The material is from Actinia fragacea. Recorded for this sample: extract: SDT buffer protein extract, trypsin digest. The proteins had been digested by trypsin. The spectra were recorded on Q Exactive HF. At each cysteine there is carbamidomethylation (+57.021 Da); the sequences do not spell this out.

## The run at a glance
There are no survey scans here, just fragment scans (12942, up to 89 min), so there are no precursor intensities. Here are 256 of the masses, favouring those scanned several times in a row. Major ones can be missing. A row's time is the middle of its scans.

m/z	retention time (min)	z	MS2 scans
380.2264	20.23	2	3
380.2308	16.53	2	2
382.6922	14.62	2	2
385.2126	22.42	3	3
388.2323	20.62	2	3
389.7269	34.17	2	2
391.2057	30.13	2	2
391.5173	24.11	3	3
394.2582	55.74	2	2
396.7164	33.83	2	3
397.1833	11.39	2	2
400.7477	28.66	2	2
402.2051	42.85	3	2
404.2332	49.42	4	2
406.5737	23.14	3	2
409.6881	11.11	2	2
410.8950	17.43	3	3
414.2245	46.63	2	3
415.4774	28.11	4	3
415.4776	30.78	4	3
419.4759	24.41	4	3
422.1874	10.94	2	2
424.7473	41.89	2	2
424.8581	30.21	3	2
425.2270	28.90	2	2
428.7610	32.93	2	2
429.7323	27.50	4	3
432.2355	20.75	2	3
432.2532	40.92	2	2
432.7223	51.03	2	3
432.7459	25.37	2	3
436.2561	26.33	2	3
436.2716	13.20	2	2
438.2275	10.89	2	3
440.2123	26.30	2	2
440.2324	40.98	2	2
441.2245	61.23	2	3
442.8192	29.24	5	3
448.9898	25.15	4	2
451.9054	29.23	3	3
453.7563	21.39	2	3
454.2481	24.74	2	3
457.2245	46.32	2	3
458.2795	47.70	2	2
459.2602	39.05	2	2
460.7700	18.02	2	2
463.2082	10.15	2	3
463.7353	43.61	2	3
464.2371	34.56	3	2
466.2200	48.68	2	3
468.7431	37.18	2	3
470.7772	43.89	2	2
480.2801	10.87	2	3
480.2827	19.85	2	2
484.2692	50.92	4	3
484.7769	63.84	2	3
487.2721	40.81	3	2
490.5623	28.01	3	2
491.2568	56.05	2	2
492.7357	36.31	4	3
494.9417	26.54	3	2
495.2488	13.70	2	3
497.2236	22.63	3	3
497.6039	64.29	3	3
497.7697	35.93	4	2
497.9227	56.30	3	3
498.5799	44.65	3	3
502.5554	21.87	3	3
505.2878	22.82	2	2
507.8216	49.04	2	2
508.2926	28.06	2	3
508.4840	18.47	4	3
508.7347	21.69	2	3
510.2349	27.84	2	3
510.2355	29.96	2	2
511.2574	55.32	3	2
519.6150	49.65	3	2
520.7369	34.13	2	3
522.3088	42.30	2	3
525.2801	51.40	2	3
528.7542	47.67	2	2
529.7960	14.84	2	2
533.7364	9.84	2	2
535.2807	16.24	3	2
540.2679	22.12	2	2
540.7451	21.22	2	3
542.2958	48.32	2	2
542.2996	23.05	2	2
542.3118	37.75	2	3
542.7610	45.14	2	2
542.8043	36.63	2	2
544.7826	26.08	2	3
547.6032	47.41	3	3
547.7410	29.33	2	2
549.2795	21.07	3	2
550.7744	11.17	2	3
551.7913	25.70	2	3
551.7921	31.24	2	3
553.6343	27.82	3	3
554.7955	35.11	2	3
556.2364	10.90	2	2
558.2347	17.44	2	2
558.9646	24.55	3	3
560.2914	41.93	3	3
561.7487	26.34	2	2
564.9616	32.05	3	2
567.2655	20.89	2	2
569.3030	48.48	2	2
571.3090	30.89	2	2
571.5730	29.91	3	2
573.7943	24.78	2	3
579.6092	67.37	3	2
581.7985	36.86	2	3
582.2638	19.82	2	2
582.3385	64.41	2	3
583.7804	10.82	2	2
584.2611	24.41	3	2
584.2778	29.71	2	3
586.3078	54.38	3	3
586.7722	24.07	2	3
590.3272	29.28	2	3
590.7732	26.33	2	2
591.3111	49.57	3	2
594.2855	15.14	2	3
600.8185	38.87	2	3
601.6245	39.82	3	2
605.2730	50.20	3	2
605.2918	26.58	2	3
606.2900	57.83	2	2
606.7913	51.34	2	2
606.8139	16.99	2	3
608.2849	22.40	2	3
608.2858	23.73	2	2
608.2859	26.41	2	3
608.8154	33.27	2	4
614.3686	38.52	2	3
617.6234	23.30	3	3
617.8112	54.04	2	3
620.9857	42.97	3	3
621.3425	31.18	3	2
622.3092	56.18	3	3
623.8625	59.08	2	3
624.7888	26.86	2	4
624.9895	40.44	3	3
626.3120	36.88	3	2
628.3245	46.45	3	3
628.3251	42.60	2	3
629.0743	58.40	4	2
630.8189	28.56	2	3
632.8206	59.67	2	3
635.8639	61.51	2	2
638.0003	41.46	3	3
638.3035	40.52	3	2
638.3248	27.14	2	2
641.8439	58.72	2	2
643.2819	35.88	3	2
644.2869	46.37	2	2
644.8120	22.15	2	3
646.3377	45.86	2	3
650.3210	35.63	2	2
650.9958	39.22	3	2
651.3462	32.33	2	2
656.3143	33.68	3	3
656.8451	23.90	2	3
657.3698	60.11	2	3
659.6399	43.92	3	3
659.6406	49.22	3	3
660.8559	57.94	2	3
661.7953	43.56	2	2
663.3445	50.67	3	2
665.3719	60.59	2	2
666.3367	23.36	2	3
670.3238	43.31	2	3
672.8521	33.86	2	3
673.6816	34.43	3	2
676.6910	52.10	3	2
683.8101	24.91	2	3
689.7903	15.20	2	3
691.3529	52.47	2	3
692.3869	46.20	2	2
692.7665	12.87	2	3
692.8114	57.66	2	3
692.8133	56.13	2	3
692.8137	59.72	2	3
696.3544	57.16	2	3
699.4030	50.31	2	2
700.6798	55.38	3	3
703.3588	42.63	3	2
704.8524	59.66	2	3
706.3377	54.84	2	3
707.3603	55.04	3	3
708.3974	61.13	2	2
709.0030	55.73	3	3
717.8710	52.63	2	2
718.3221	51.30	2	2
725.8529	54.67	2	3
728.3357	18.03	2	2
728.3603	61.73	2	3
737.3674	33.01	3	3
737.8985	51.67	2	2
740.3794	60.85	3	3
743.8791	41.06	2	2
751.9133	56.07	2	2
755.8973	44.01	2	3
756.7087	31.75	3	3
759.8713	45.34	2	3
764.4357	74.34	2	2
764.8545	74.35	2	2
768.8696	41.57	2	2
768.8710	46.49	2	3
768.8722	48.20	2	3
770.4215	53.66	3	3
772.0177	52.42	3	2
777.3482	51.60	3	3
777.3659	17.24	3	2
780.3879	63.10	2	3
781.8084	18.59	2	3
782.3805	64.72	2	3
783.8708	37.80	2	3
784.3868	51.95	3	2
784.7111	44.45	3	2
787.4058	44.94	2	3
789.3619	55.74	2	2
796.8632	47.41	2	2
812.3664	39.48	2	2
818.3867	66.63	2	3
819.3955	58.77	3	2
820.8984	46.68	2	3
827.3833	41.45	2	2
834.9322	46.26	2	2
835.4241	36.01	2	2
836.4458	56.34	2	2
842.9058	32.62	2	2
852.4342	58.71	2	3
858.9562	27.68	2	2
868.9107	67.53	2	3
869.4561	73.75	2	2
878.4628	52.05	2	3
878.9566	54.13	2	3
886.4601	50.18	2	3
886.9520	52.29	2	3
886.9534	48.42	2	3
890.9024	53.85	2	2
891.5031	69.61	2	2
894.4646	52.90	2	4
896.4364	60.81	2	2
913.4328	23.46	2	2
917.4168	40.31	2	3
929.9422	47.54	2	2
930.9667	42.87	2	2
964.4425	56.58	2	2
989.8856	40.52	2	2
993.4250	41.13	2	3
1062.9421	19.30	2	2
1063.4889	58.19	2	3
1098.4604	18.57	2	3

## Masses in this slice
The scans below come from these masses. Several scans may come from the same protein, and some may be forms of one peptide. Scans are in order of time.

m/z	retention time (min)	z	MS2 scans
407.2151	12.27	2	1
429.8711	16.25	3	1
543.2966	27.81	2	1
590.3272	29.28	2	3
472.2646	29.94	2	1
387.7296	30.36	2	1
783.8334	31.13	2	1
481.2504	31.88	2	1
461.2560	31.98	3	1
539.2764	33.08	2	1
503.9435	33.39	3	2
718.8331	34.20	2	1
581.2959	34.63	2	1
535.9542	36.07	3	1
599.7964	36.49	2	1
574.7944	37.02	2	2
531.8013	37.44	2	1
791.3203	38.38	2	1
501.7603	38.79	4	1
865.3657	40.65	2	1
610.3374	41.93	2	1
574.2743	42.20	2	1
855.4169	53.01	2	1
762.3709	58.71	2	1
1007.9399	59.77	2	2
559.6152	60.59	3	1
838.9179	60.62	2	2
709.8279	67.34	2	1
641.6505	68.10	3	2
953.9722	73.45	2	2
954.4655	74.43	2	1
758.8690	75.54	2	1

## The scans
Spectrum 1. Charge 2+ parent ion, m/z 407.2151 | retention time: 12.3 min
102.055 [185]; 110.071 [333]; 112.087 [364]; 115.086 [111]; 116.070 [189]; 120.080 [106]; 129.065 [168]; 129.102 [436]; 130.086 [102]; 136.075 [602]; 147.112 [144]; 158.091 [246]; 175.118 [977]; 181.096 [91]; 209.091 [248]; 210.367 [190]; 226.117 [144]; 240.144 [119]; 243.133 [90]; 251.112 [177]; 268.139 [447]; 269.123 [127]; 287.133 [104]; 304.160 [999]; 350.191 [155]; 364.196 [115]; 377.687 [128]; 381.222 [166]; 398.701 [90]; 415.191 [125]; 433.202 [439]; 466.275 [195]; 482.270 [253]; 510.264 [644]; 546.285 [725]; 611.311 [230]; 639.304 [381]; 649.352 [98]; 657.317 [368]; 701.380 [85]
Explained peaks: none made
Candidate sequences: no confident match

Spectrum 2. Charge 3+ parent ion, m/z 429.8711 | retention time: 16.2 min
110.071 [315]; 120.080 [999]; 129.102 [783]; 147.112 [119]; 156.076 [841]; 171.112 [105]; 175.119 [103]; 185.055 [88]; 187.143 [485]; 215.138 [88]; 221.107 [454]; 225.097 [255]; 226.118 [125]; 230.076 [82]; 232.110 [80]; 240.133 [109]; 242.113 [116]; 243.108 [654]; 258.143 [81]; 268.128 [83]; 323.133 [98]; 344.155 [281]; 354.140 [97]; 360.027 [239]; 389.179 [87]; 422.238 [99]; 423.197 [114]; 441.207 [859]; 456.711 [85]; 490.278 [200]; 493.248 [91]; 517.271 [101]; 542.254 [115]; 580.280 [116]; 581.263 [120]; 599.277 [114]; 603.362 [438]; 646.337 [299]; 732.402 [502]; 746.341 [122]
Explained peaks: 156.076 [y1]; 243.108 [y2]; 344.155 [y3]; 441.207 [y4]; 221.107 [y4++]; 542.254 [y5]; 230.076 [b2]; 599.277 [b6]; 746.341 [b7]; 225.097 [y2-H2O]; 423.197 [y4-H2O]; 456.711 [y9-H2O++]; 581.263 [b6-H2O]; 242.113 [PGS internal]; 389.179 [PGSF internal]; 110.071 [H immonium]; 120.080 [F immonium]
Candidate sequences:
  DNKPGSFTPTSH (0.99)
Protein: Uncharacterized protein LOC116294986 (LOC116294986, A0A6P8HTI4, Actinia tenebrosa)

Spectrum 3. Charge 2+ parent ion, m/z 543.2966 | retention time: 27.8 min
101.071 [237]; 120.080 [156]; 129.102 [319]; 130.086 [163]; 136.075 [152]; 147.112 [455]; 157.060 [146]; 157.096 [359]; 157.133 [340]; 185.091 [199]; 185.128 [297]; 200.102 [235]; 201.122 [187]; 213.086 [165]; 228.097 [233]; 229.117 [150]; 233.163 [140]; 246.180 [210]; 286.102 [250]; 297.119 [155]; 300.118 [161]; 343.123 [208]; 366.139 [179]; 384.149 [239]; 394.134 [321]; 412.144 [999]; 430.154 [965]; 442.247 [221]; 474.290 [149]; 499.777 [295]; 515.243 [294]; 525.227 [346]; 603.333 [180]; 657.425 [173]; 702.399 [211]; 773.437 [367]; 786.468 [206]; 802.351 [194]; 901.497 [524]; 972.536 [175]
Explained peaks: 147.112 [y1]; 657.425 [y6]; 786.468 [y7]; 901.497 [y8]; 499.777 [y9++]; 185.091 [b2]; 300.118 [b3]; 129.102 [y1-H2O]; 130.086 [y1-NH3]; 442.247 [y8-H2O++]; 157.096 [a2]; 101.071 [Q immonium]
Candidate sequences:
  SPDEAVQVIK (0.99)
Protein: Uncharacterized protein LOC116288363 (LOC116288363, A0A6P8H3P5, Actinia tenebrosa)

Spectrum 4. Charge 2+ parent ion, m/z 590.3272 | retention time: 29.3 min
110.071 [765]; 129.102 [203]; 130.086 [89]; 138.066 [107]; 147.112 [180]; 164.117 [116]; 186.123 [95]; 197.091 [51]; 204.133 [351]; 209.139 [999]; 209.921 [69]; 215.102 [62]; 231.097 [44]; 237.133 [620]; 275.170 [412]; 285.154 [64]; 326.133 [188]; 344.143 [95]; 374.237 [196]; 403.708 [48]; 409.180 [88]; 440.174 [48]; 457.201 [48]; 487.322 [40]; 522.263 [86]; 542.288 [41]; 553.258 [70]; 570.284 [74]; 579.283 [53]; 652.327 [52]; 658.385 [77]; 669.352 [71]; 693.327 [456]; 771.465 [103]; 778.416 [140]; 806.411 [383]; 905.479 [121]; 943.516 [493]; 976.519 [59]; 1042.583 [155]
Explained peaks: 147.112 [y1]; 204.133 [y2]; 275.170 [y3]; 374.237 [y4]; 487.322 [y5]; 658.385 [y7]; 771.465 [y8]; 943.516 [y10]; 1042.583 [y11]; 237.133 [b2]; 409.180 [b4]; 522.263 [b5]; 579.283 [b6]; 693.327 [b7]; 806.411 [b8]; 403.708 [b8++]; 905.479 [b9]; 976.519 [b10]; 129.102 [y1-H2O]; 130.086 [y1-NH3]; 186.123 [y2-H2O]; 209.139 [a2]; 778.416 [a8]; 285.154 [LGN internal]; 110.071 [H immonium]
Candidate sequences:
  HVGDLGNIVAGK (0.99)
Protein: Superoxide dismutase [Cu-Zn] (LOC116305326, A0A6P8IYQ1, Actinia tenebrosa)

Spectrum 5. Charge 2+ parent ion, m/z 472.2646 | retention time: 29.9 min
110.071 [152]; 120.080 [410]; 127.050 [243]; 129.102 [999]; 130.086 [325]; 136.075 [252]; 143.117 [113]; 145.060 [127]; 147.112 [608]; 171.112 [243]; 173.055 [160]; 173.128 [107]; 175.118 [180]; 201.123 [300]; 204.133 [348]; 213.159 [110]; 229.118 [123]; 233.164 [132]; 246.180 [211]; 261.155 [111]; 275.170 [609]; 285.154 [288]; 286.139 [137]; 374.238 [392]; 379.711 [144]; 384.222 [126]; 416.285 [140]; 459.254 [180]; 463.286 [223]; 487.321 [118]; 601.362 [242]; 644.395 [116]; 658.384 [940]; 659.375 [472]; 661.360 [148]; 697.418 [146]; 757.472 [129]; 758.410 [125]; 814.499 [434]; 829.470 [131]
Relative to scan 4, the neutral mass is about 236.13 Da lighter. Recurring here: that scan's y1, y2, y3, y4, y5 and y7. Shifted by that mass: scan 4's b4 to 173.055 (b2 here), b5 to 286.139 (b3 here).
Explained peaks: 147.112 [y1]; 204.133 [y2]; 275.170 [y3]; 374.238 [y4]; 487.321 [y5]; 601.362 [y6]; 658.384 [y7]; 173.055 [b2]; 286.139 [b3]; 129.102 [y1-H2O]; 130.086 [y1-NH3]; 145.060 [a2]; 285.154 [LGN internal]; 384.222 [GNIV internal]
Candidate sequences:
  GDLGNIVAGK (0.99)
Protein: Superoxide dismutase [Cu-Zn] (LOC116305326, A0A6P8IYQ1, Actinia tenebrosa)

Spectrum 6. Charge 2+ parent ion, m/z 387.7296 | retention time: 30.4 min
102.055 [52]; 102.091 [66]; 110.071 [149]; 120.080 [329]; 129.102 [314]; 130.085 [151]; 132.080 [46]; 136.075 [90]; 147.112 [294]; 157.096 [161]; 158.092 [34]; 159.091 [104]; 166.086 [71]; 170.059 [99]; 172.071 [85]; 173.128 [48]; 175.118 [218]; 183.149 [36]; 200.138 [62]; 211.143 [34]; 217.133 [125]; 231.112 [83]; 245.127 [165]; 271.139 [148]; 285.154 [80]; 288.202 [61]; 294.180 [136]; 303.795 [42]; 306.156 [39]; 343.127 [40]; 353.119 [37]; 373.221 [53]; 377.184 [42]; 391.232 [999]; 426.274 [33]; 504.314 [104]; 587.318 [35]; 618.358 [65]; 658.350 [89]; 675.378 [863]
Explained peaks: 147.112 [y1]; 294.180 [y2]; 391.232 [y3]; 504.314 [y4]; 618.358 [y5]; 675.378 [y6]; 157.096 [b2]; 271.139 [b3]; 130.085 [y1-NH3]; 373.221 [y3-H2O]; 658.350 [y6-NH3]; 129.102 [a2]; 172.071 [GN internal]; 183.149 [LP-CO internal]; 211.143 [LP internal]; 217.133 [PF-CO internal]; 245.127 [PF internal]; 285.154 [GNL internal]; 120.080 [F immonium]
Candidate sequences:
  VGNLPFK (0.99)
Protein: Glycine-rich RNA-binding protein 10-like (LOC116299048, A0A6P8I6E6, Actinia tenebrosa)

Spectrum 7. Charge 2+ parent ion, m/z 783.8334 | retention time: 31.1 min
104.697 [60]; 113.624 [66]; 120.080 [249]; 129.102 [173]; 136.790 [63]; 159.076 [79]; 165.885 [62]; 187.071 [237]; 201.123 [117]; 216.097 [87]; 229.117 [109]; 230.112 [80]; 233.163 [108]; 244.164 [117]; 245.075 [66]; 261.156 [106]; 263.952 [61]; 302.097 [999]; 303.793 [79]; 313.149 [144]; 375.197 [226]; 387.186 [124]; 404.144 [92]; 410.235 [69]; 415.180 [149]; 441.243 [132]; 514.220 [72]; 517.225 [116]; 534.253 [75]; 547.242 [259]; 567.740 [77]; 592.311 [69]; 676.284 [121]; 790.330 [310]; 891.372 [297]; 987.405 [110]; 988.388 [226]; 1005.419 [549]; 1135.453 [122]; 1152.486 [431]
Explained peaks: 261.156 [y3]; 375.197 [y4]; 547.242 [y6]; 790.330 [y8]; 1005.419 [y10]; 1152.486 [y11]; 187.071 [b2]; 302.097 [b3]; 415.180 [b4]; 676.284 [b6]; 891.372 [b8]; 129.102 [y1-H2O]; 987.405 [y10-H2O]; 988.388 [y10-NH3]; 1135.453 [y11-NH3]; 567.740 [y11-H2O++]; 159.076 [a2]; 387.186 [a4]; 201.123 [DL-CO internal]; 216.097 [NT internal]; 229.117 [DL internal]; 245.075 [ED internal]; 120.080 [F immonium]
Candidate sequences:
  GEDLFNTNEGDNGGK (0.99)
Protein: Uncharacterized protein LOC116294986 (LOC116294986, A0A6P8HTI4, Actinia tenebrosa)

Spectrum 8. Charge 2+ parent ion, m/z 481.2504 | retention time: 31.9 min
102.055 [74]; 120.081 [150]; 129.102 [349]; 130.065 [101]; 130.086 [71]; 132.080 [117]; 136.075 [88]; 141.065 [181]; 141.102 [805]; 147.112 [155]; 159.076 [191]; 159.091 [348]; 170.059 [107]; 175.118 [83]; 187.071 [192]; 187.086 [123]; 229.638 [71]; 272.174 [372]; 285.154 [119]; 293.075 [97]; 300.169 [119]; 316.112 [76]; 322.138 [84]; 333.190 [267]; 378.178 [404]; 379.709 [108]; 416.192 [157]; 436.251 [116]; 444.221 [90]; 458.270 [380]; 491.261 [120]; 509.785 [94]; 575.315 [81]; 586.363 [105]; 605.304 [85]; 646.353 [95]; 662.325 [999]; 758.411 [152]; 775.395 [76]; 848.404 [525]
Explained peaks: 147.112 [y1]; 378.178 [y3]; 491.261 [y4]; 605.304 [y5]; 662.325 [y6]; 848.404 [y7]; 300.169 [b2]; 129.102 [y1-H2O]; 130.086 [y1-NH3]; 416.192 [y7-NH3++]; 272.174 [a2]; 285.154 [GNI internal]; 159.091 [W immonium]
Candidate sequences:
  IWGNICAK (0.99)
Protein: a variant or close relative of Deleted in malignant brain tumors 1 protein-like (LOC116301324, A0A6P8IHA4, Actinia tenebrosa)

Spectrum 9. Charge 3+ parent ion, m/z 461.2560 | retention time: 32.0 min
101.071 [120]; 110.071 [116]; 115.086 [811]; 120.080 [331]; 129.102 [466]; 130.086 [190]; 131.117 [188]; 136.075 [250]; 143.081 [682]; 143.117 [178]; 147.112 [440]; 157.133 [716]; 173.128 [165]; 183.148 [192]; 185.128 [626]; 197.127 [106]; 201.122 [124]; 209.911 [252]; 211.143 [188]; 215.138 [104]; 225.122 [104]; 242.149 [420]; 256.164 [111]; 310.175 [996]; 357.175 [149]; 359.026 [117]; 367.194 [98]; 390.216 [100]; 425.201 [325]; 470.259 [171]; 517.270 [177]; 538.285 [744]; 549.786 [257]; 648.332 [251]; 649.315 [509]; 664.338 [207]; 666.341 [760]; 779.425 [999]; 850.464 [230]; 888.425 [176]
Explained peaks: 147.112 [y1]; 517.270 [y6]; 664.338 [y7]; 888.425 [y9]; 549.786 [y11++]; 185.128 [b2]; 129.102 [y1-H2O]; 130.086 [y1-NH3]; 201.122 [y2-NH3]; 157.133 [a2]; 101.071 [Q immonium]; 110.071 [H immonium]; 120.080 [F immonium]
Candidate sequences:
  ALVPISHFGGGQAK (0.90)
Protein: Deleted in malignant brain tumors 1 protein-like (LOC116301324, A0A6P8IHA4, Actinia tenebrosa)

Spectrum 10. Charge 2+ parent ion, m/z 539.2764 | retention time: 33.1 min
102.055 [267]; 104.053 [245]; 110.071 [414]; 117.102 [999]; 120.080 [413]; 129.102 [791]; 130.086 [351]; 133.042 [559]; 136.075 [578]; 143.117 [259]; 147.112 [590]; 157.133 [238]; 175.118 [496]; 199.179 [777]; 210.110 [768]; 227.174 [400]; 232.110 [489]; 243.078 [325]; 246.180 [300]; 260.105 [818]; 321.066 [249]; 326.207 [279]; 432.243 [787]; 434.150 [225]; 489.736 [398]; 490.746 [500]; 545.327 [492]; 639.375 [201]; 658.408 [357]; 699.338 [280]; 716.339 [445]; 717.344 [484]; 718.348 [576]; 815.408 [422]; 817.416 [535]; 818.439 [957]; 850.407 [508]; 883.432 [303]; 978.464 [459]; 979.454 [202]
Explained peaks: 147.112 [y1]; 246.180 [y2]; 432.243 [y4]; 545.327 [y5]; 658.408 [y6]; 818.439 [y7]; 978.464 [y8]; 489.736 [y8++]; 260.105 [b2]; 129.102 [y1-H2O]; 130.086 [y1-NH3]; 232.110 [a2]; 434.150 [CCL internal]; 102.055 [E immonium]; 133.042 [C(cam) immonium]
Candidate sequences:
  VCCLIGEVK (0.99)
Protein: Superoxide dismutase [Cu-Zn] (LOC116305326, A0A6P8IYQ1, Actinia tenebrosa)

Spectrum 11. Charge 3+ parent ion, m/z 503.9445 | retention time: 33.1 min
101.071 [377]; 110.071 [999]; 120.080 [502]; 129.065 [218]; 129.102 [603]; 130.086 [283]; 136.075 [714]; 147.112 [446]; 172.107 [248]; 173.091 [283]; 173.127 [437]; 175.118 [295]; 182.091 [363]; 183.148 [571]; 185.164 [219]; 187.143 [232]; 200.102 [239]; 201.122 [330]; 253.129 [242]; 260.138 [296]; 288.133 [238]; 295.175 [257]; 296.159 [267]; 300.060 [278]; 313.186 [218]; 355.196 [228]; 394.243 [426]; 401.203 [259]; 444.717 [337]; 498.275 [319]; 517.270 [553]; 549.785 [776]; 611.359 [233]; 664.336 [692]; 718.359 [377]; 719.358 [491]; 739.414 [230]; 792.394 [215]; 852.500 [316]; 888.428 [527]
Compared with scan 9, the neutral mass is about 128.07 Da heavier. The peaks in common include scan 9's y1, y6, y7, y9 and y11++. Moved by the same mass: that scan's b2 to 313.186 (b3 here).
Explained peaks: 147.112 [y1]; 517.270 [y6]; 664.336 [y7]; 401.203 [y8++]; 888.428 [y9]; 444.717 [y9++]; 549.785 [y11++]; 200.102 [b2]; 313.186 [b3]; 129.102 [y1-H2O]; 130.086 [y1-NH3]; 201.122 [y2-NH3]; 182.091 [b2-H2O]; 295.175 [b3-H2O]; 296.159 [b3-NH3]; 394.243 [b4-H2O]; 101.071 [a1]; 172.107 [a2]; 110.071 [H immonium]; 120.080 [F immonium]
Candidate sequences:
  QALVPISHFGGGQAK (0.99)
Protein: Deleted in malignant brain tumors 1 protein-like (LOC116301324, A0A6P8IHA4, Actinia tenebrosa)

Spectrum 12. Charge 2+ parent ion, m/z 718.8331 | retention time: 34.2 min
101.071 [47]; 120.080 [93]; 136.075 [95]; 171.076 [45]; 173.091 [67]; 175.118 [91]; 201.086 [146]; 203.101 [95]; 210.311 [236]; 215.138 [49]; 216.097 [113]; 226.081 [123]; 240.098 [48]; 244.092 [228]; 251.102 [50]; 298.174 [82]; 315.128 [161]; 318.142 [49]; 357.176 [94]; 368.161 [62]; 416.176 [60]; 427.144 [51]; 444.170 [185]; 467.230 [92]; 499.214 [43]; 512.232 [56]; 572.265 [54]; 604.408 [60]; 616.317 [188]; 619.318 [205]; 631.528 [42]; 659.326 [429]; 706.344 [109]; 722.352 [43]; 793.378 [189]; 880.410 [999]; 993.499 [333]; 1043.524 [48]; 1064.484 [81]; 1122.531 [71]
Explained peaks: 175.118 [y1]; 619.318 [y5]; 706.344 [y6]; 793.378 [y7]; 880.410 [y8]; 993.499 [y9]; 1122.531 [y10]; 201.086 [b2]; 315.128 [b3]; 444.170 [b4]; 427.144 [b4-NH3]; 173.091 [a2]; 416.176 [a4]; 216.097 [EN-CO internal]; 226.081 [EN-H2O internal]; 244.092 [EN internal]; 357.176 [NEI internal]; 120.080 [F immonium]
Candidate sequences:
  AENEISSSPFAER (0.99)
Protein: Uncharacterized protein YMR196W-like isoform X1 (LOC116293963, A0A6P8HXD4, Actinia tenebrosa)

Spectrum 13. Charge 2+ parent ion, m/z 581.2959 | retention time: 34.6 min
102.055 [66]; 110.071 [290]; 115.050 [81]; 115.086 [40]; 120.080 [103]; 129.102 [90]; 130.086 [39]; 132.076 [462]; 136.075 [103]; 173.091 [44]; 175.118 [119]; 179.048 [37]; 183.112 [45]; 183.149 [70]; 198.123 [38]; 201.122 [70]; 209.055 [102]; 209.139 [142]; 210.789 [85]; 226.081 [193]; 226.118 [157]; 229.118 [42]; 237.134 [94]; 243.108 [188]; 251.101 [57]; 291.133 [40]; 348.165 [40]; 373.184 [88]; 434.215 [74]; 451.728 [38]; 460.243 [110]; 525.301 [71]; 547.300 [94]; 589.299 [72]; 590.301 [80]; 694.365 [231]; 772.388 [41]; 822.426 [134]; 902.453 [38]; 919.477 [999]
Explained peaks: 175.118 [y1]; 434.215 [y3]; 547.300 [y4]; 694.365 [y5]; 822.426 [y6]; 919.477 [y7]; 460.243 [y7++]; 243.108 [b2]; 902.453 [y7-NH3]; 451.728 [y7-NH3++]; 226.081 [b2-NH3]; 198.123 [QP-CO internal]; 226.118 [QP internal]; 373.184 [PQF internal]; 120.080 [F immonium]
Candidate sequences:
  NQPQFIQMR (0.99)
Protein: UV excision repair protein RAD23 (LOC116298505, A0A6P8I2V1, Actinia tenebrosa)

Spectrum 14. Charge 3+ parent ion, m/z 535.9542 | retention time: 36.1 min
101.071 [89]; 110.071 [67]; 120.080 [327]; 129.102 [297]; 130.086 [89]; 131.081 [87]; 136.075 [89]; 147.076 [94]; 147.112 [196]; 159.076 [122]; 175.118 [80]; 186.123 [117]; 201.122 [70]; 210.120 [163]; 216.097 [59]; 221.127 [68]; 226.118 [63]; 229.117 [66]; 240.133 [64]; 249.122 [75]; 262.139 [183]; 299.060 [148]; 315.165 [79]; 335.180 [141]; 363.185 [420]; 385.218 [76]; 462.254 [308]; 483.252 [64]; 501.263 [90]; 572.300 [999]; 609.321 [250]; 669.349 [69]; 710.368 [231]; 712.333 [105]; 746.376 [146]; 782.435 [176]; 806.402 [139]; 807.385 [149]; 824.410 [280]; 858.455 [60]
Explained peaks: 147.112 [y1]; 262.139 [y2]; 363.185 [y3]; 462.254 [y4]; 609.321 [y5]; 710.368 [y6]; 824.410 [y7]; 159.076 [b2]; 501.263 [b5]; 572.300 [b6]; 669.349 [b7]; 335.180 [b7++]; 782.435 [b8]; 129.102 [y1-H2O]; 130.086 [y1-NH3]; 806.402 [y7-H2O]; 807.385 [y7-NH3]; 240.133 [b3-H2O]; 483.252 [b5-H2O]; 131.081 [a2]; 201.122 [VT internal]; 216.097 [NT internal]; 221.127 [TF-CO internal]; 249.122 [TF internal]; 315.165 [KDA internal]; 120.080 [F immonium]
Candidate sequences:
  ASVKDAPLNTFVTDK (0.99)
Protein: Uncharacterized protein LOC116294986 (LOC116294986, A0A6P8HTI4, Actinia tenebrosa)

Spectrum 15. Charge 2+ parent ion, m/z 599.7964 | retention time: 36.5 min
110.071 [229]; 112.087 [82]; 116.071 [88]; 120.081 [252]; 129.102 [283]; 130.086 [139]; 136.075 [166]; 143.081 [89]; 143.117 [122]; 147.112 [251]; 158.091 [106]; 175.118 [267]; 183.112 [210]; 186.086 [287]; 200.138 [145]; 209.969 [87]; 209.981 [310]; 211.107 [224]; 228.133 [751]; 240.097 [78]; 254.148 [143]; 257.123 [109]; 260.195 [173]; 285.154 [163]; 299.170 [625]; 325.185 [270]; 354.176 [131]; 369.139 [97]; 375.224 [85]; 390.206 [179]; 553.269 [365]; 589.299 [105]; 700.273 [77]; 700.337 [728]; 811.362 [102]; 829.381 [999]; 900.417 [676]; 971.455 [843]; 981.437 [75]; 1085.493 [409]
Explained peaks: 175.118 [y1]; 390.206 [y3]; 553.269 [y4]; 700.337 [y5]; 829.381 [y6]; 900.417 [y7]; 971.455 [y8]; 1085.493 [y9]; 228.133 [b2]; 299.170 [b3]; 158.091 [y1-NH3]; 811.362 [y6-H2O]; 211.107 [b2-NH3]; 200.138 [a2]; 143.081 [AA internal]; 186.086 [NA internal]; 257.123 [NAA internal]; 112.087 [R-NH3 immonium]; 120.081 [F immonium]; 136.075 [Y immonium]
Candidate sequences:
  INAAEFYTNR (0.99)
Protein: Adenylyl cyclase-associated protein 1-like isoform X1 (LOC116295482, A0A6P8HUW0, Actinia tenebrosa)

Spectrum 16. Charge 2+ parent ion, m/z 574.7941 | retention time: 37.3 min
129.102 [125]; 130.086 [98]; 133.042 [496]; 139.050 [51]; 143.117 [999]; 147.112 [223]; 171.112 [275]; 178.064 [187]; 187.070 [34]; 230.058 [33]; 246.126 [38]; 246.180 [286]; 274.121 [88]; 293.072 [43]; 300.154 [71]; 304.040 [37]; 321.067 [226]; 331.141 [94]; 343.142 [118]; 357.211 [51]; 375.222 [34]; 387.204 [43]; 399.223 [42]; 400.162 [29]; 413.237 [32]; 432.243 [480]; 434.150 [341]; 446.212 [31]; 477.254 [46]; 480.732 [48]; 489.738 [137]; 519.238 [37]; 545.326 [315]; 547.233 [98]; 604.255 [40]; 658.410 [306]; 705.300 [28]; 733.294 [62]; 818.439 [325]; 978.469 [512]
Relative to scan 10, this peptide measures about 71.04 Da heavier. Recurring here: scan 10's y1, y2, y4, y5, y6, y7, y8 and y8++. Shifted by that mass: scan 10's b2 to 331.141 (b3 here).
Explained peaks: 147.112 [y1]; 246.180 [y2]; 375.222 [y3]; 432.243 [y4]; 545.326 [y5]; 658.410 [y6]; 818.439 [y7]; 978.469 [y8]; 489.738 [y8++]; 171.112 [b2]; 331.141 [b3]; 604.255 [b5]; 129.102 [y1-H2O]; 130.086 [y1-NH3]; 357.211 [y3-H2O]; 480.732 [y8-H2O++]; 143.117 [a2]; 187.070 [GE internal]; 246.126 [CL-CO internal]; 274.121 [CL internal]; 293.072 [CC-CO internal]; 300.154 [IGE internal]; 321.067 [CC internal]; 387.204 [CLI internal]; 399.223 [IGEV internal]; 413.237 [LIGE internal]; 434.150 [CCL internal]; 547.233 [CCLI internal]; 133.042 [C(cam) immonium]
Candidate sequences:
  AVCCLIGEVK (0.99)
Protein: Superoxide dismutase [Cu-Zn] (LOC116305326, A0A6P8IYQ1, Actinia tenebrosa)

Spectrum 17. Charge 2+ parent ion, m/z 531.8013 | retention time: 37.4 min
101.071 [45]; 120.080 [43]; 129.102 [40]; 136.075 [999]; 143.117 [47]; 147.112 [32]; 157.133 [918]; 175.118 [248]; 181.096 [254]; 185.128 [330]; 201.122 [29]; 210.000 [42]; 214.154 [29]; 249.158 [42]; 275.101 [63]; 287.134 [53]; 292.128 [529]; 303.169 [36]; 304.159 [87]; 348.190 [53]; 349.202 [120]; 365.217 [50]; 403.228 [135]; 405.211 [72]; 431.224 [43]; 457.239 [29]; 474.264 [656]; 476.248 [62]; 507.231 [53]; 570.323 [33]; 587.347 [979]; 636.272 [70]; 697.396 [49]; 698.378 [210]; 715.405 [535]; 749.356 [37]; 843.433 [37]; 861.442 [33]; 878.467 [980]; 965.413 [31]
Explained peaks: 175.118 [y1]; 304.159 [y2]; 403.228 [y3]; 474.264 [y4]; 587.347 [y5]; 715.405 [y6]; 878.467 [y7]; 185.128 [b2]; 348.190 [b3]; 476.248 [b4]; 287.134 [y2-NH3]; 457.239 [y4-NH3]; 570.323 [y5-NH3]; 697.396 [y6-H2O]; 698.378 [y6-NH3]; 349.202 [y6-H2O++]; 861.442 [y7-NH3]; 431.224 [y7-NH3++]; 157.133 [a2]; 292.128 [YQ internal]; 405.211 [IYQ internal]; 101.071 [Q immonium]; 136.075 [Y immonium]
Candidate sequences:
  AIYQIAVER (0.99)
Protein: Deleted in malignant brain tumors 1 protein-like (LOC116301324, A0A6P8IHA4, Actinia tenebrosa)

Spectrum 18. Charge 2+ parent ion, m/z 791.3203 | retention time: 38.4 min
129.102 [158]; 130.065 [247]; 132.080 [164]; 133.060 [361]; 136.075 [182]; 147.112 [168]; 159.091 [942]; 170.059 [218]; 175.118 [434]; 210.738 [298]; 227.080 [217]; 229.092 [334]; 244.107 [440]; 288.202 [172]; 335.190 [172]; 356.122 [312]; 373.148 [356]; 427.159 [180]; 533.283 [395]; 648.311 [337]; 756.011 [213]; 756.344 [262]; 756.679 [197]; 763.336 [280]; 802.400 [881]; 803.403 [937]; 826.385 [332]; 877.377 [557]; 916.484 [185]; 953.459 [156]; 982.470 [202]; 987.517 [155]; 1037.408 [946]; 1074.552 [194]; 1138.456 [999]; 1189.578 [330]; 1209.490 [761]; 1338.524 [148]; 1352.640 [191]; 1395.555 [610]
Explained peaks: 175.118 [y1]; 288.202 [y2]; 533.283 [y4]; 648.311 [y5]; 763.336 [y6]; 877.377 [y7]; 1037.408 [y8]; 1138.456 [y9]; 1209.490 [y10]; 1338.524 [y11]; 1395.555 [y12]; 244.107 [b2]; 373.148 [b3]; 159.091 [W immonium]
Candidate sequences:
  WGEATCNDDNMLR (0.90)
Protein: Deleted in malignant brain tumors 1 protein-like (LOC116301324, A0A6P8IHA4, Actinia tenebrosa)

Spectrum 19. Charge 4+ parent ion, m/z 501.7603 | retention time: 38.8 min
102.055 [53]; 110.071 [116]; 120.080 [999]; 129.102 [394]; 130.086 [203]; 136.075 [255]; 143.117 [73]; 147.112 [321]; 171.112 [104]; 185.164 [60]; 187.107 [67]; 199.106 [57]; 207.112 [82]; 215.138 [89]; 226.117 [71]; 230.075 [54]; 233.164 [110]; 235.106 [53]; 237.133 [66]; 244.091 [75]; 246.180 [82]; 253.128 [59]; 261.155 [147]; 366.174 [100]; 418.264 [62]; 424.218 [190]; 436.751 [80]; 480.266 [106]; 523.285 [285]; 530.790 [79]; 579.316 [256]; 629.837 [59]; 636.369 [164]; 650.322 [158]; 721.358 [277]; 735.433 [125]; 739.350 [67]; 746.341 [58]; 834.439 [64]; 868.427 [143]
Against scan 2, the neutral mass is about 716.42 Da heavier. Recurring here: that scan's b2 and b7. Moved by the same mass, divided by the ion's charge: scan 2's y4++ to 579.316 (y11++ here).
Explained peaks: 147.112 [y1]; 246.180 [y2]; 418.264 [y4]; 735.433 [y7]; 436.751 [y8++]; 480.266 [y9++]; 530.790 [y10++]; 579.316 [y11++]; 629.837 [y12++]; 230.075 [b2]; 746.341 [b7]; 129.102 [y1-H2O]; 130.086 [y1-NH3]; 143.117 [AV-CO internal]; 171.112 [AV internal]; 199.106 [TP internal]; 207.112 [SF-CO internal]; 215.138 [LT internal]; 235.106 [SF internal]; 110.071 [H immonium]; 120.080 [F immonium]
Candidate sequences:
  DNKPGSFTPTSHGFLTAVK (0.99)
Protein: Uncharacterized protein LOC116294986 (LOC116294986, A0A6P8HTI4, Actinia tenebrosa)

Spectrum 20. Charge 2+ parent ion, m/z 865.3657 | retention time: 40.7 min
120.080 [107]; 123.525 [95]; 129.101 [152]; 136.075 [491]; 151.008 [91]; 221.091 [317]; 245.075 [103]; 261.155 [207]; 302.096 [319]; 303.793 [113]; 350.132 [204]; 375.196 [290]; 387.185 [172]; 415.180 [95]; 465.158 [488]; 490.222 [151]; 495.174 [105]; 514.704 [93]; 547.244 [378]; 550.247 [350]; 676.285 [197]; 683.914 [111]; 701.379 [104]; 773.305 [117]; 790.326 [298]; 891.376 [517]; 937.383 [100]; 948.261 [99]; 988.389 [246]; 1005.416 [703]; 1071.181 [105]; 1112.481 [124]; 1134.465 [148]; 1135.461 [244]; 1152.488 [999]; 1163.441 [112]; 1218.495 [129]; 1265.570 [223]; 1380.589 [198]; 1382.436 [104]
Against scan 7, this peptide measures about 163.06 Da heavier. The peaks in common include that scan's y3, y4, y6, y8, y10 and y11. Shifted by that mass: scan 7's b2 to 350.132 (b3 here), b3 to 465.158 (b4 here).
Explained peaks: 261.155 [y3]; 375.196 [y4]; 490.222 [y5]; 547.244 [y6]; 676.285 [y7]; 790.326 [y8]; 891.376 [y9]; 1005.416 [y10]; 1152.488 [y11]; 1265.570 [y12]; 1380.589 [y13]; 221.091 [b2]; 350.132 [b3]; 465.158 [b4]; 129.101 [y1-H2O]; 773.305 [y8-NH3]; 988.389 [y10-NH3]; 1134.465 [y11-H2O]; 1135.461 [y11-NH3]; 245.075 [ED internal]; 302.096 [GED internal]; 415.180 [GEDL internal]; 120.080 [F immonium]; 136.075 [Y immonium]
Candidate sequences:
  YGEDLFNTNEGDNGGK (0.99)
Protein: Uncharacterized protein LOC116294986 (LOC116294986, A0A6P8HTI4, Actinia tenebrosa)

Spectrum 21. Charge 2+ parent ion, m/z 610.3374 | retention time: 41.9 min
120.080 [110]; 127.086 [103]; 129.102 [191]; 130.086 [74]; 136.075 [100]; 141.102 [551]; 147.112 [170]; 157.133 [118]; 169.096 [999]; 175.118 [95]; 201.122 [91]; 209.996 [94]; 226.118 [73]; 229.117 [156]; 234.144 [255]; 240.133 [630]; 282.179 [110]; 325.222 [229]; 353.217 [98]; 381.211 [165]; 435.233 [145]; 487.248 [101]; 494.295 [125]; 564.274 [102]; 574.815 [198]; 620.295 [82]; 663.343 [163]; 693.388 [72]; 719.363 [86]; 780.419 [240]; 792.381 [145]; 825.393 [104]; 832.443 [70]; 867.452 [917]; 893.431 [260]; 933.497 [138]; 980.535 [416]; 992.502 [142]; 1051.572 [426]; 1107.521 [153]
Explained peaks: 147.112 [y1]; 234.144 [y2]; 381.211 [y3]; 494.295 [y4]; 693.388 [y6]; 780.419 [y7]; 867.452 [y8]; 980.535 [y9]; 1051.572 [y10]; 574.815 [y11++]; 169.096 [b2]; 240.133 [b3]; 353.217 [b4]; 129.102 [y1-H2O]; 130.086 [y1-NH3]; 141.102 [a2]; 325.222 [a4]; 201.122 [IS internal]; 282.179 [PAI internal]; 120.080 [F immonium]
Candidate sequences:
  APAISSAQIFSK (0.99)
Protein: Uncharacterized protein LOC116305864 (LOC116305864, A0A6P8J0K9, Actinia tenebrosa)

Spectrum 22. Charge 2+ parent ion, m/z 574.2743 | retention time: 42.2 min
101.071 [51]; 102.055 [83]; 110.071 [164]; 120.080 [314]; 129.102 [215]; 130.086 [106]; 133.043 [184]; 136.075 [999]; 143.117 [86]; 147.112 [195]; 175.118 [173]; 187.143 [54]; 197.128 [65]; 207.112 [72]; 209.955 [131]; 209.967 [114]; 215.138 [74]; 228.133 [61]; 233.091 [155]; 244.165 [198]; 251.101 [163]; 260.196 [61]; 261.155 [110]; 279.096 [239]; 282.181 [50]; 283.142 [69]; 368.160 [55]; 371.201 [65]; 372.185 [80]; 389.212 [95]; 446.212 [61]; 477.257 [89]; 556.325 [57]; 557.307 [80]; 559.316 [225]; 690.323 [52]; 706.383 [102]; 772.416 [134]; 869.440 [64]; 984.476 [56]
Explained peaks: 147.112 [y1]; 261.155 [y2]; 389.212 [y3]; 559.316 [y5]; 706.383 [y6]; 869.440 [y7]; 984.476 [y8]; 279.096 [b2]; 129.102 [y1-H2O]; 130.086 [y1-NH3]; 371.201 [y3-H2O]; 372.185 [y3-NH3]; 251.101 [a2]; 368.160 [YFG internal]; 101.071 [Q immonium]; 120.080 [F immonium]; 136.075 [Y immonium]
Candidate sequences:
  YDYFGIQNK (0.99)
Protein: Hornerin-like (LOC116306447, A0A6P8J2T0, Actinia tenebrosa)

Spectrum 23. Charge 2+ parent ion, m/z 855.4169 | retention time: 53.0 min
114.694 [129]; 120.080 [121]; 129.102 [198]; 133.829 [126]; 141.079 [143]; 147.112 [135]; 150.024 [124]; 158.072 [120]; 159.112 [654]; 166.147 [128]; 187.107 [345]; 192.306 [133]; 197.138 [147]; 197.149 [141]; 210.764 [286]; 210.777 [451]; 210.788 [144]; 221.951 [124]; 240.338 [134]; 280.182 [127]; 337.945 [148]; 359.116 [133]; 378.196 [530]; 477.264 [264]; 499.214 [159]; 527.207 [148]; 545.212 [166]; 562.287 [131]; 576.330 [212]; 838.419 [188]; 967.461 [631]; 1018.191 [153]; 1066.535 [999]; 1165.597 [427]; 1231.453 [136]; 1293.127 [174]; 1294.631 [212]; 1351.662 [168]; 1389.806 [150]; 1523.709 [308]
Explained peaks: 147.112 [y1]; 378.196 [y4]; 477.264 [y5]; 576.330 [y6]; 838.419 [y8]; 967.461 [y9]; 1066.535 [y10]; 1165.597 [y11]; 1294.631 [y12]; 1351.662 [y13]; 1523.709 [y15]; 187.107 [b2]; 545.212 [b6]; 129.102 [y1-H2O]; 527.207 [b6-H2O]; 159.112 [a2]; 359.116 [GDGE internal]; 120.080 [F immonium]
Candidate sequences:
  SVGDGEVVEFDVVSGSK (0.99)
Protein: Y-box-binding protein 1-like (LOC116302651, A0A6P8IMT1, Actinia tenebrosa)

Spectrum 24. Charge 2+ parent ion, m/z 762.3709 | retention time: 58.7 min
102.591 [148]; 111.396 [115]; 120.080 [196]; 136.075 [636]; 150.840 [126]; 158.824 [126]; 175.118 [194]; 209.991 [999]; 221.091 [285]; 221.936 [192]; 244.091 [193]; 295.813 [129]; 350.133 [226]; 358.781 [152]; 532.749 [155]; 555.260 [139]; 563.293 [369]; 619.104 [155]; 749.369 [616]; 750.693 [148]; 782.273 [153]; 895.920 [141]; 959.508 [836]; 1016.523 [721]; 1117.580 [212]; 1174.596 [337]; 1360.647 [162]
Explained peaks: 175.118 [y1]; 563.293 [y5]; 749.369 [y6]; 959.508 [y8]; 1016.523 [y9]; 1117.580 [y10]; 1174.596 [y11]; 1360.647 [y13]; 221.091 [b2]; 350.133 [b3]; 244.091 [GEG internal]; 136.075 [Y immonium]
Candidate sequences:
  YGEGTGPIWMSGLR (0.99)
Protein: Deleted in malignant brain tumors 1 protein-like (LOC116301324, A0A6P8IHA4, Actinia tenebrosa)

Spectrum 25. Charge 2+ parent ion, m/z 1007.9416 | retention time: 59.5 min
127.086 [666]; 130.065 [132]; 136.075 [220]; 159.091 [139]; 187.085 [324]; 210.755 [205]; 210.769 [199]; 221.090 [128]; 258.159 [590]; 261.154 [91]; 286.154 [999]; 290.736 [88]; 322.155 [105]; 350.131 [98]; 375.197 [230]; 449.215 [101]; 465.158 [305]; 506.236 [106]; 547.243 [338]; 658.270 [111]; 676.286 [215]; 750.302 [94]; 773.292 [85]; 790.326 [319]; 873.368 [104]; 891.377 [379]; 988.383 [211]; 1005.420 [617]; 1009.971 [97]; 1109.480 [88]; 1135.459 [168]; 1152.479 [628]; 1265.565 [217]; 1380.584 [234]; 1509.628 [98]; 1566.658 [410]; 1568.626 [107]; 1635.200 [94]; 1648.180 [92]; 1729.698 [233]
Against scan 20, this peptide measures about 285.15 Da heavier. Shared peaks include that scan's y6, y7, y8, y9, y10, y11, y12 and y13. Shifted by that mass: scan 20's b2 to 506.236 (b4 here), b4 to 750.302 (b6 here).
Explained peaks: 261.154 [y3]; 375.197 [y4]; 547.243 [y6]; 676.286 [y7]; 790.326 [y8]; 891.377 [y9]; 1005.420 [y10]; 1152.479 [y11]; 1265.565 [y12]; 1380.584 [y13]; 1509.628 [y14]; 1566.658 [y15]; 1729.698 [y16]; 286.154 [b2]; 449.215 [b3]; 506.236 [b4]; 750.302 [b6]; 658.270 [y7-H2O]; 773.292 [y8-NH3]; 873.368 [y9-H2O]; 988.383 [y10-NH3]; 1135.459 [y11-NH3]; 258.159 [a2]; 221.090 [YG internal]; 350.131 [YGE internal]; 465.158 [YGED internal]; 136.075 [Y immonium]; 159.091 [W immonium]
Candidate sequences:
  VWYGEDLFNTNEGDNGGK (0.99)
Protein: Uncharacterized protein LOC116294986 (LOC116294986, A0A6P8HTI4, Actinia tenebrosa)

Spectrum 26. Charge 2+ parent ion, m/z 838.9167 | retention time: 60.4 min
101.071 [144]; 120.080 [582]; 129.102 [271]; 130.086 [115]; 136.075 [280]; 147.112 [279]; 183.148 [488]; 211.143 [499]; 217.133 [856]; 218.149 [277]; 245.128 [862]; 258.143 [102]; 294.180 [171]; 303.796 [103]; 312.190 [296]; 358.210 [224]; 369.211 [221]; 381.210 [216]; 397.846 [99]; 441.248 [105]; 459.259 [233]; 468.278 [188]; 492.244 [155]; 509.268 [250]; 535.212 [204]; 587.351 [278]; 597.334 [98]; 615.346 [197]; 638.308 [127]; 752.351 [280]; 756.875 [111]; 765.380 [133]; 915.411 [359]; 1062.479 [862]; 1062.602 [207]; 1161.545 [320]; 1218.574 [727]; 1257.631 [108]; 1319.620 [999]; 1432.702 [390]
Explained peaks: 147.112 [y1]; 218.149 [y2]; 381.210 [y3]; 509.268 [y4]; 638.308 [y5]; 752.351 [y6]; 915.411 [y7]; 1062.479 [y8]; 1161.545 [y9]; 1218.574 [y10]; 1319.620 [y11]; 1432.702 [y12]; 765.380 [y13++]; 245.128 [b2]; 358.210 [b3]; 459.259 [b4]; 615.346 [b6]; 129.102 [y1-H2O]; 130.086 [y1-NH3]; 492.244 [y4-NH3]; 756.875 [y13-NH3++]; 441.248 [b4-H2O]; 597.334 [b6-H2O]; 217.133 [a2]; 587.351 [a6]; 183.148 [PL-CO internal]; 211.143 [PL internal]; 258.143 [TGV internal]; 294.180 [PLT-H2O internal]; 312.190 [PLT internal]; 369.211 [PLTG internal]; 468.278 [PLTGV internal]; 535.212 [YNEQ internal]; 101.071 [Q immonium]; 120.080 [F immonium]; 136.075 [Y immonium]
Candidate sequences:
  FPLTGVFYNEQYAK (0.99)
Protein: Uncharacterized protein LOC116294986 (LOC116294986, A0A6P8HTI4, Actinia tenebrosa)

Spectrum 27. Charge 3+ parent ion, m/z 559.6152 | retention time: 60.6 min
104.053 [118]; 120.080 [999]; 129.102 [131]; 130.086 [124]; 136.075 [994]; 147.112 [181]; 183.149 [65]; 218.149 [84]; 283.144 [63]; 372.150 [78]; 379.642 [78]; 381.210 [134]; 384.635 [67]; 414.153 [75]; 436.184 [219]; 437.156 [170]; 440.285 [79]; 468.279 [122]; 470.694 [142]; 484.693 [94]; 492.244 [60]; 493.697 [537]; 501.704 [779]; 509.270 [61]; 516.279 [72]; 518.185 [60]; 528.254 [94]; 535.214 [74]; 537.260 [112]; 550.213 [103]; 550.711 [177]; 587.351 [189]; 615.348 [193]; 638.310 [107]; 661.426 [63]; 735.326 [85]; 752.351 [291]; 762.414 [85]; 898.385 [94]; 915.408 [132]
Same neutral mass as scan 26, in a different charge state and at about the same time. Recurring here: that scan's b6, y1, y2, y3, y4, y5, y6 and y7.
Explained peaks: 147.112 [y1]; 218.149 [y2]; 381.210 [y3]; 509.270 [y4]; 638.310 [y5]; 752.351 [y6]; 915.408 [y7]; 516.279 [b5]; 615.348 [b6]; 762.414 [b7]; 129.102 [y1-H2O]; 130.086 [y1-NH3]; 492.244 [y4-NH3]; 735.326 [y6-NH3]; 898.385 [y7-NH3]; 587.351 [a6]; 372.150 [NEQ internal]; 468.279 [PLTGV internal]; 535.214 [YNEQ internal]; 120.080 [F immonium]; 136.075 [Y immonium]
Candidate sequences:
  FPLTGVFYNEQYAK (0.99)
Protein: Uncharacterized protein LOC116294986 (LOC116294986, A0A6P8HTI4, Actinia tenebrosa)

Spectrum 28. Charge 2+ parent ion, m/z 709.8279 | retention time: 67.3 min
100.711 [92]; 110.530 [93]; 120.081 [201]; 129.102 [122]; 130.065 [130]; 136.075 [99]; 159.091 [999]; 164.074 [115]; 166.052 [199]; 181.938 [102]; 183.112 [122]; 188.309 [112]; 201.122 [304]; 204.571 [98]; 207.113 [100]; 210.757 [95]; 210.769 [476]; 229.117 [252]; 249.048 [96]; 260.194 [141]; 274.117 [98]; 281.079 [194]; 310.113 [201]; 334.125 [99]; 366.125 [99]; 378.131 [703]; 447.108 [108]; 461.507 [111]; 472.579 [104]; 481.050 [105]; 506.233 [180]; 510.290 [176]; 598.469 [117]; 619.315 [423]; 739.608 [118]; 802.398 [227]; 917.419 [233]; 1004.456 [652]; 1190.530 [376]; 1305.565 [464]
Explained peaks: 260.194 [y2]; 510.290 [y4]; 802.398 [y6]; 917.419 [y7]; 1004.456 [y8]; 1190.530 [y9]; 1305.565 [y10]; 229.117 [b2]; 129.102 [y1-H2O]; 201.122 [a2]; 274.117 [WS internal]; 366.125 [SDY internal]; 136.075 [Y immonium]; 159.091 [W immonium]
Candidate sequences:
  IDWSDYESYLK (0.99)
Protein: Uncharacterized protein LOC116305274 (LOC116305274, A0A6P8IYI5, Actinia tenebrosa)

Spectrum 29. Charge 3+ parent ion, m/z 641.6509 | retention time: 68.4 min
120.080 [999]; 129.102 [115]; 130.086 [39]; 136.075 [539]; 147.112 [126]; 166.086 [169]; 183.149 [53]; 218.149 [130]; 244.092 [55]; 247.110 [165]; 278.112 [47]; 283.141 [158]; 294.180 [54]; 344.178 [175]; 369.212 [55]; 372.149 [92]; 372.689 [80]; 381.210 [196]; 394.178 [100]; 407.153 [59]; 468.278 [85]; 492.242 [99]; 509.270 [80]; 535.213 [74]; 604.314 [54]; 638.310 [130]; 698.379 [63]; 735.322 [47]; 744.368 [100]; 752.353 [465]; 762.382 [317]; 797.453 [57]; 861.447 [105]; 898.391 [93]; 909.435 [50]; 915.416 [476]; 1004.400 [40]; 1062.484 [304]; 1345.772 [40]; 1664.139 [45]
Relative to scan 27, this peptide measures about 246.11 Da heavier. The peaks in common include scan 27's y1, y2, y3, y4, y5, y6 and y7. Shifted by that mass: that scan's b5 to 762.382 (b7 here), b6 to 861.447 (b8 here).
Explained peaks: 147.112 [y1]; 218.149 [y2]; 381.210 [y3]; 509.270 [y4]; 638.310 [y5]; 752.353 [y6]; 915.416 [y7]; 1062.484 [y8]; 247.110 [b2]; 394.178 [b3]; 604.314 [b5]; 762.382 [b7]; 861.447 [b8]; 129.102 [y1-H2O]; 130.086 [y1-NH3]; 492.242 [y4-NH3]; 735.322 [y6-NH3]; 898.391 [y7-NH3]; 698.379 [b7-CH4SO]; 744.368 [b7-H2O]; 797.453 [b8-CH4SO]; 244.092 [NE internal]; 278.112 [YN internal]; 369.212 [PLTG internal]; 372.149 [NEQ internal]; 407.153 [YNE internal]; 468.278 [PLTGV internal]; 535.213 [YNEQ internal]; 120.080 [F immonium]; 136.075 [Y immonium]
Candidate sequences:
  VM[Oxidation]FPLTGVFYNEQYAK (0.99)
Protein: Uncharacterized protein LOC116294986 (LOC116294986, A0A6P8HTI4, Actinia tenebrosa)

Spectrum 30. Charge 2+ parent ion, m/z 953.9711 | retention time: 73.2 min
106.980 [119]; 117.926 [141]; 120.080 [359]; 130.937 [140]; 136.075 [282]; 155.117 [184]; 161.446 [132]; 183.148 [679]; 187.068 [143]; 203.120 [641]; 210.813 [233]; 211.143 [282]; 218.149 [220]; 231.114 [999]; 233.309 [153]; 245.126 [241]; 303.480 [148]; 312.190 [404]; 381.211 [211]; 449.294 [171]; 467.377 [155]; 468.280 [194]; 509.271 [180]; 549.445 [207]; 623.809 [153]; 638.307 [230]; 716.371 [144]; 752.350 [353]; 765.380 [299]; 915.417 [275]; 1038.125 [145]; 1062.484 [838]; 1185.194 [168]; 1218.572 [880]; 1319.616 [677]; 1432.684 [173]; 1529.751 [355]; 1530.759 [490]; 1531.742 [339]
Relative to scan 29, this peptide measures about 16.00 Da lighter. Shared peaks include that scan's y2, y3, y4, y5, y6, y7 and y8.
Explained peaks: 218.149 [y2]; 381.211 [y3]; 509.271 [y4]; 638.307 [y5]; 752.350 [y6]; 915.417 [y7]; 1062.484 [y8]; 1218.572 [y10]; 1319.616 [y11]; 1432.684 [y12]; 1529.751 [y13]; 765.380 [y13++]; 231.114 [b2]; 203.120 [a2]; 183.148 [PL-CO internal]; 211.143 [PL internal]; 245.126 [FP internal]; 312.190 [PLT internal]; 468.280 [PLTGV internal]; 120.080 [F immonium]; 136.075 [Y immonium]; 1530.759 [y13 isotope]
Candidate sequences:
  VMFPLTGVFYNEQYAK (0.99)
Protein: Uncharacterized protein LOC116294986 (LOC116294986, A0A6P8HTI4, Actinia tenebrosa)

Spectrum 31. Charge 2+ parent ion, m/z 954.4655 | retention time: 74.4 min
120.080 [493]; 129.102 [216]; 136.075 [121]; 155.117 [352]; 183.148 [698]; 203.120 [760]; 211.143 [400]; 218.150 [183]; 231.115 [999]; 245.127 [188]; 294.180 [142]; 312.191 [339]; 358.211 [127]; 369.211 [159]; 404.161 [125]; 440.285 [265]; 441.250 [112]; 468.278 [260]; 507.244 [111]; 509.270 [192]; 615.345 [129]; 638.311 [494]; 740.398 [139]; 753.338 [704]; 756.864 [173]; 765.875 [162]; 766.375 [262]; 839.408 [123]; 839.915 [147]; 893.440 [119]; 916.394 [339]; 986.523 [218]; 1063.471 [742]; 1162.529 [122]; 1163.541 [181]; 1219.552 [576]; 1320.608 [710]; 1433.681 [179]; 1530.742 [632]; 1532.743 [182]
Against scan 30, the neutral mass is about 0.99 Da heavier. The peaks in common include that scan's b2, y2, y4 and y5. Moved by the same mass: that scan's y6 to 753.338, y7 to 916.394, y8 to 1063.471, y10 to 1219.552, y11 to 1320.608.
Explained peaks: 218.150 [y2]; 509.270 [y4]; 638.311 [y5]; 753.338 [y6]; 916.394 [y7]; 1063.471 [y8]; 1162.529 [y9]; 1219.552 [y10]; 1320.608 [y11]; 1433.681 [y12]; 1530.742 [y13]; 765.875 [y13++]; 839.408 [y14++]; 231.115 [b2]; 129.102 [y1-H2O]; 756.864 [y13-H2O++]; 203.120 [a2]; 183.148 [PL-CO internal]; 211.143 [PL internal]; 245.127 [FP internal]; 294.180 [PLT-H2O internal]; 312.191 [PLT internal]; 358.211 [FPL internal]; 369.211 [PLTG internal]; 468.278 [PLTGV internal]; 615.345 [PLTGVF internal]; 120.080 [F immonium]; 136.075 [Y immonium]; 766.375 [y13++ isotope]; 839.915 [y14++ isotope]
Candidate sequences:
  VMFPLTGVFYN[Deamidated]EQYAK (0.99)
Protein: Uncharacterized protein LOC116294986 (LOC116294986, A0A6P8HTI4, Actinia tenebrosa)

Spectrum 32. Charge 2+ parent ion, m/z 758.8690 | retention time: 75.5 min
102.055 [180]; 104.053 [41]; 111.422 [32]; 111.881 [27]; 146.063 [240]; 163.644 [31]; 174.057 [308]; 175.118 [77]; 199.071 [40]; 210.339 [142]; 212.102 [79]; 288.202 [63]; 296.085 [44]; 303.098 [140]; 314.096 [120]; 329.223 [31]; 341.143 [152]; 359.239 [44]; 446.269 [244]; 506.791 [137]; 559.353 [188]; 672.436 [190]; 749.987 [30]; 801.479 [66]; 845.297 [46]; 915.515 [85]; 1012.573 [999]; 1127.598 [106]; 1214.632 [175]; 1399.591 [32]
Explained peaks: 175.118 [y1]; 288.202 [y2]; 359.239 [y3]; 446.269 [y4]; 559.353 [y5]; 672.436 [y6]; 801.479 [y7]; 915.515 [y8]; 1012.573 [y9]; 506.791 [y9++]; 1127.598 [y10]; 1214.632 [y11]; 174.057 [b1]; 303.098 [b2]; 845.297 [b7]; 146.063 [a1]; 212.102 [PN internal]; 341.143 [PNE internal]; 102.055 [E immonium]; 104.053 [M immonium]
Candidate sequences:
  [Acetyl]-MESDPNELLSALR (0.99)
Protein: Amyloid beta A4 precursor protein-binding family B member 1-interacting protein-like isoform X1 (LOC116299314, A0A6P8I998, Actinia tenebrosa)

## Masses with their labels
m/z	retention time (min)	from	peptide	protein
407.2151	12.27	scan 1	unknown	-
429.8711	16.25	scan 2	DNKPGSFTPTSH	Uncharacterized protein LOC116294986 (A0A6P8HTI4)
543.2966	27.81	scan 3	SPDEAVQVIK	Uncharacterized protein LOC116288363 (A0A6P8H3P5)
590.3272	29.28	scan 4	HVGDLGNIVAGK	Superoxide dismutase [Cu-Zn] (A0A6P8IYQ1)
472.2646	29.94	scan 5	GDLGNIVAGK	Superoxide dismutase [Cu-Zn] (A0A6P8IYQ1)
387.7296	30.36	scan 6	VGNLPFK	Glycine-rich RNA-binding protein 10-like (A0A6P8I6E6)
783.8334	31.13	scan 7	GEDLFNTNEGDNGGK	Uncharacterized protein LOC116294986 (A0A6P8HTI4)
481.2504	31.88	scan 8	IWGNICAK	a variant or close relative of Deleted in malignant brain tumors 1 protein-like (A0A6P8IHA4)
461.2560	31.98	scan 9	ALVPISHFGGGQAK	Deleted in malignant brain tumors 1 protein-like (A0A6P8IHA4)
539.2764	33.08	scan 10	VCCLIGEVK	Superoxide dismutase [Cu-Zn] (A0A6P8IYQ1)
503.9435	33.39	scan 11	QALVPISHFGGGQAK	Deleted in malignant brain tumors 1 protein-like (A0A6P8IHA4)
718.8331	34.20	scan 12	AENEISSSPFAER	Uncharacterized protein YMR196W-like isoform X1 (A0A6P8HXD4)
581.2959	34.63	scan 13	NQPQFIQMR	UV excision repair protein RAD23 (A0A6P8I2V1)
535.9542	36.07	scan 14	ASVKDAPLNTFVTDK	Uncharacterized protein LOC116294986 (A0A6P8HTI4)
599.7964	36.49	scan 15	INAAEFYTNR	Adenylyl cyclase-associated protein 1-like isoform X1 (A0A6P8HUW0)
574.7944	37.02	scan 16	AVCCLIGEVK	Superoxide dismutase [Cu-Zn] (A0A6P8IYQ1)
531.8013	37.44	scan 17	AIYQIAVER	Deleted in malignant brain tumors 1 protein-like (A0A6P8IHA4)
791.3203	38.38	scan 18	WGEATCNDDNMLR	Deleted in malignant brain tumors 1 protein-like (A0A6P8IHA4)
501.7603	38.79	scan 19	DNKPGSFTPTSHGFLTAVK	Uncharacterized protein LOC116294986 (A0A6P8HTI4)
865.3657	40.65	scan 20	YGEDLFNTNEGDNGGK	Uncharacterized protein LOC116294986 (A0A6P8HTI4)
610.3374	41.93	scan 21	APAISSAQIFSK	Uncharacterized protein LOC116305864 (A0A6P8J0K9)
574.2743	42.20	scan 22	YDYFGIQNK	Hornerin-like (A0A6P8J2T0)
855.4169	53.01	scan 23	SVGDGEVVEFDVVSGSK	Y-box-binding protein 1-like (A0A6P8IMT1)
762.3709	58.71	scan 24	YGEGTGPIWMSGLR	Deleted in malignant brain tumors 1 protein-like (A0A6P8IHA4)
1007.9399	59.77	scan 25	VWYGEDLFNTNEGDNGGK	Uncharacterized protein LOC116294986 (A0A6P8HTI4)
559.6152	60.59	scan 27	FPLTGVFYNEQYAK	Uncharacterized protein LOC116294986 (A0A6P8HTI4)
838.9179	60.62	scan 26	FPLTGVFYNEQYAK	Uncharacterized protein LOC116294986 (A0A6P8HTI4)
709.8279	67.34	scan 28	IDWSDYESYLK	Uncharacterized protein LOC116305274 (A0A6P8IYI5)
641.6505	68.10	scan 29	VM[Oxidation]FPLTGVFYNEQYAK	Uncharacterized protein LOC116294986 (A0A6P8HTI4)
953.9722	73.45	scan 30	VMFPLTGVFYNEQYAK	Uncharacterized protein LOC116294986 (A0A6P8HTI4)
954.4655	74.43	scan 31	VMFPLTGVFYN[Deamidated]EQYAK	Uncharacterized protein LOC116294986 (A0A6P8HTI4)
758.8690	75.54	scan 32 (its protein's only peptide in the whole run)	[Acetyl]-MESDPNELLSALR	Amyloid beta A4 precursor protein-binding family B member 1-interacting protein-like isoform X1 (A0A6P8I998) (rests on one peptide)

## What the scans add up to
- Scans 2, 7, 14, 19, 20, 25, 26, 27, 29, 30 and 31: 8 peptides of Uncharacterized protein LOC116294986 (LOC116294986, A0A6P8HTI4, Actinia tenebrosa). These scans cover residues 44-62, 89-103, 107-122 and 160-177 of its 187 residues.
- Scans 4, 5, 10 and 16: 4 peptides of Superoxide dismutase [Cu-Zn] (LOC116305326, A0A6P8IYQ1, Actinia tenebrosa). These scans cover residues 5-14 and 79-90 of its 153 residues.
- Scans 8, 9, 11, 17, 18 and 24: 6 peptides of Deleted in malignant brain tumors 1 protein-like (LOC116301324, A0A6P8IHA4, Actinia tenebrosa) or of its close relatives.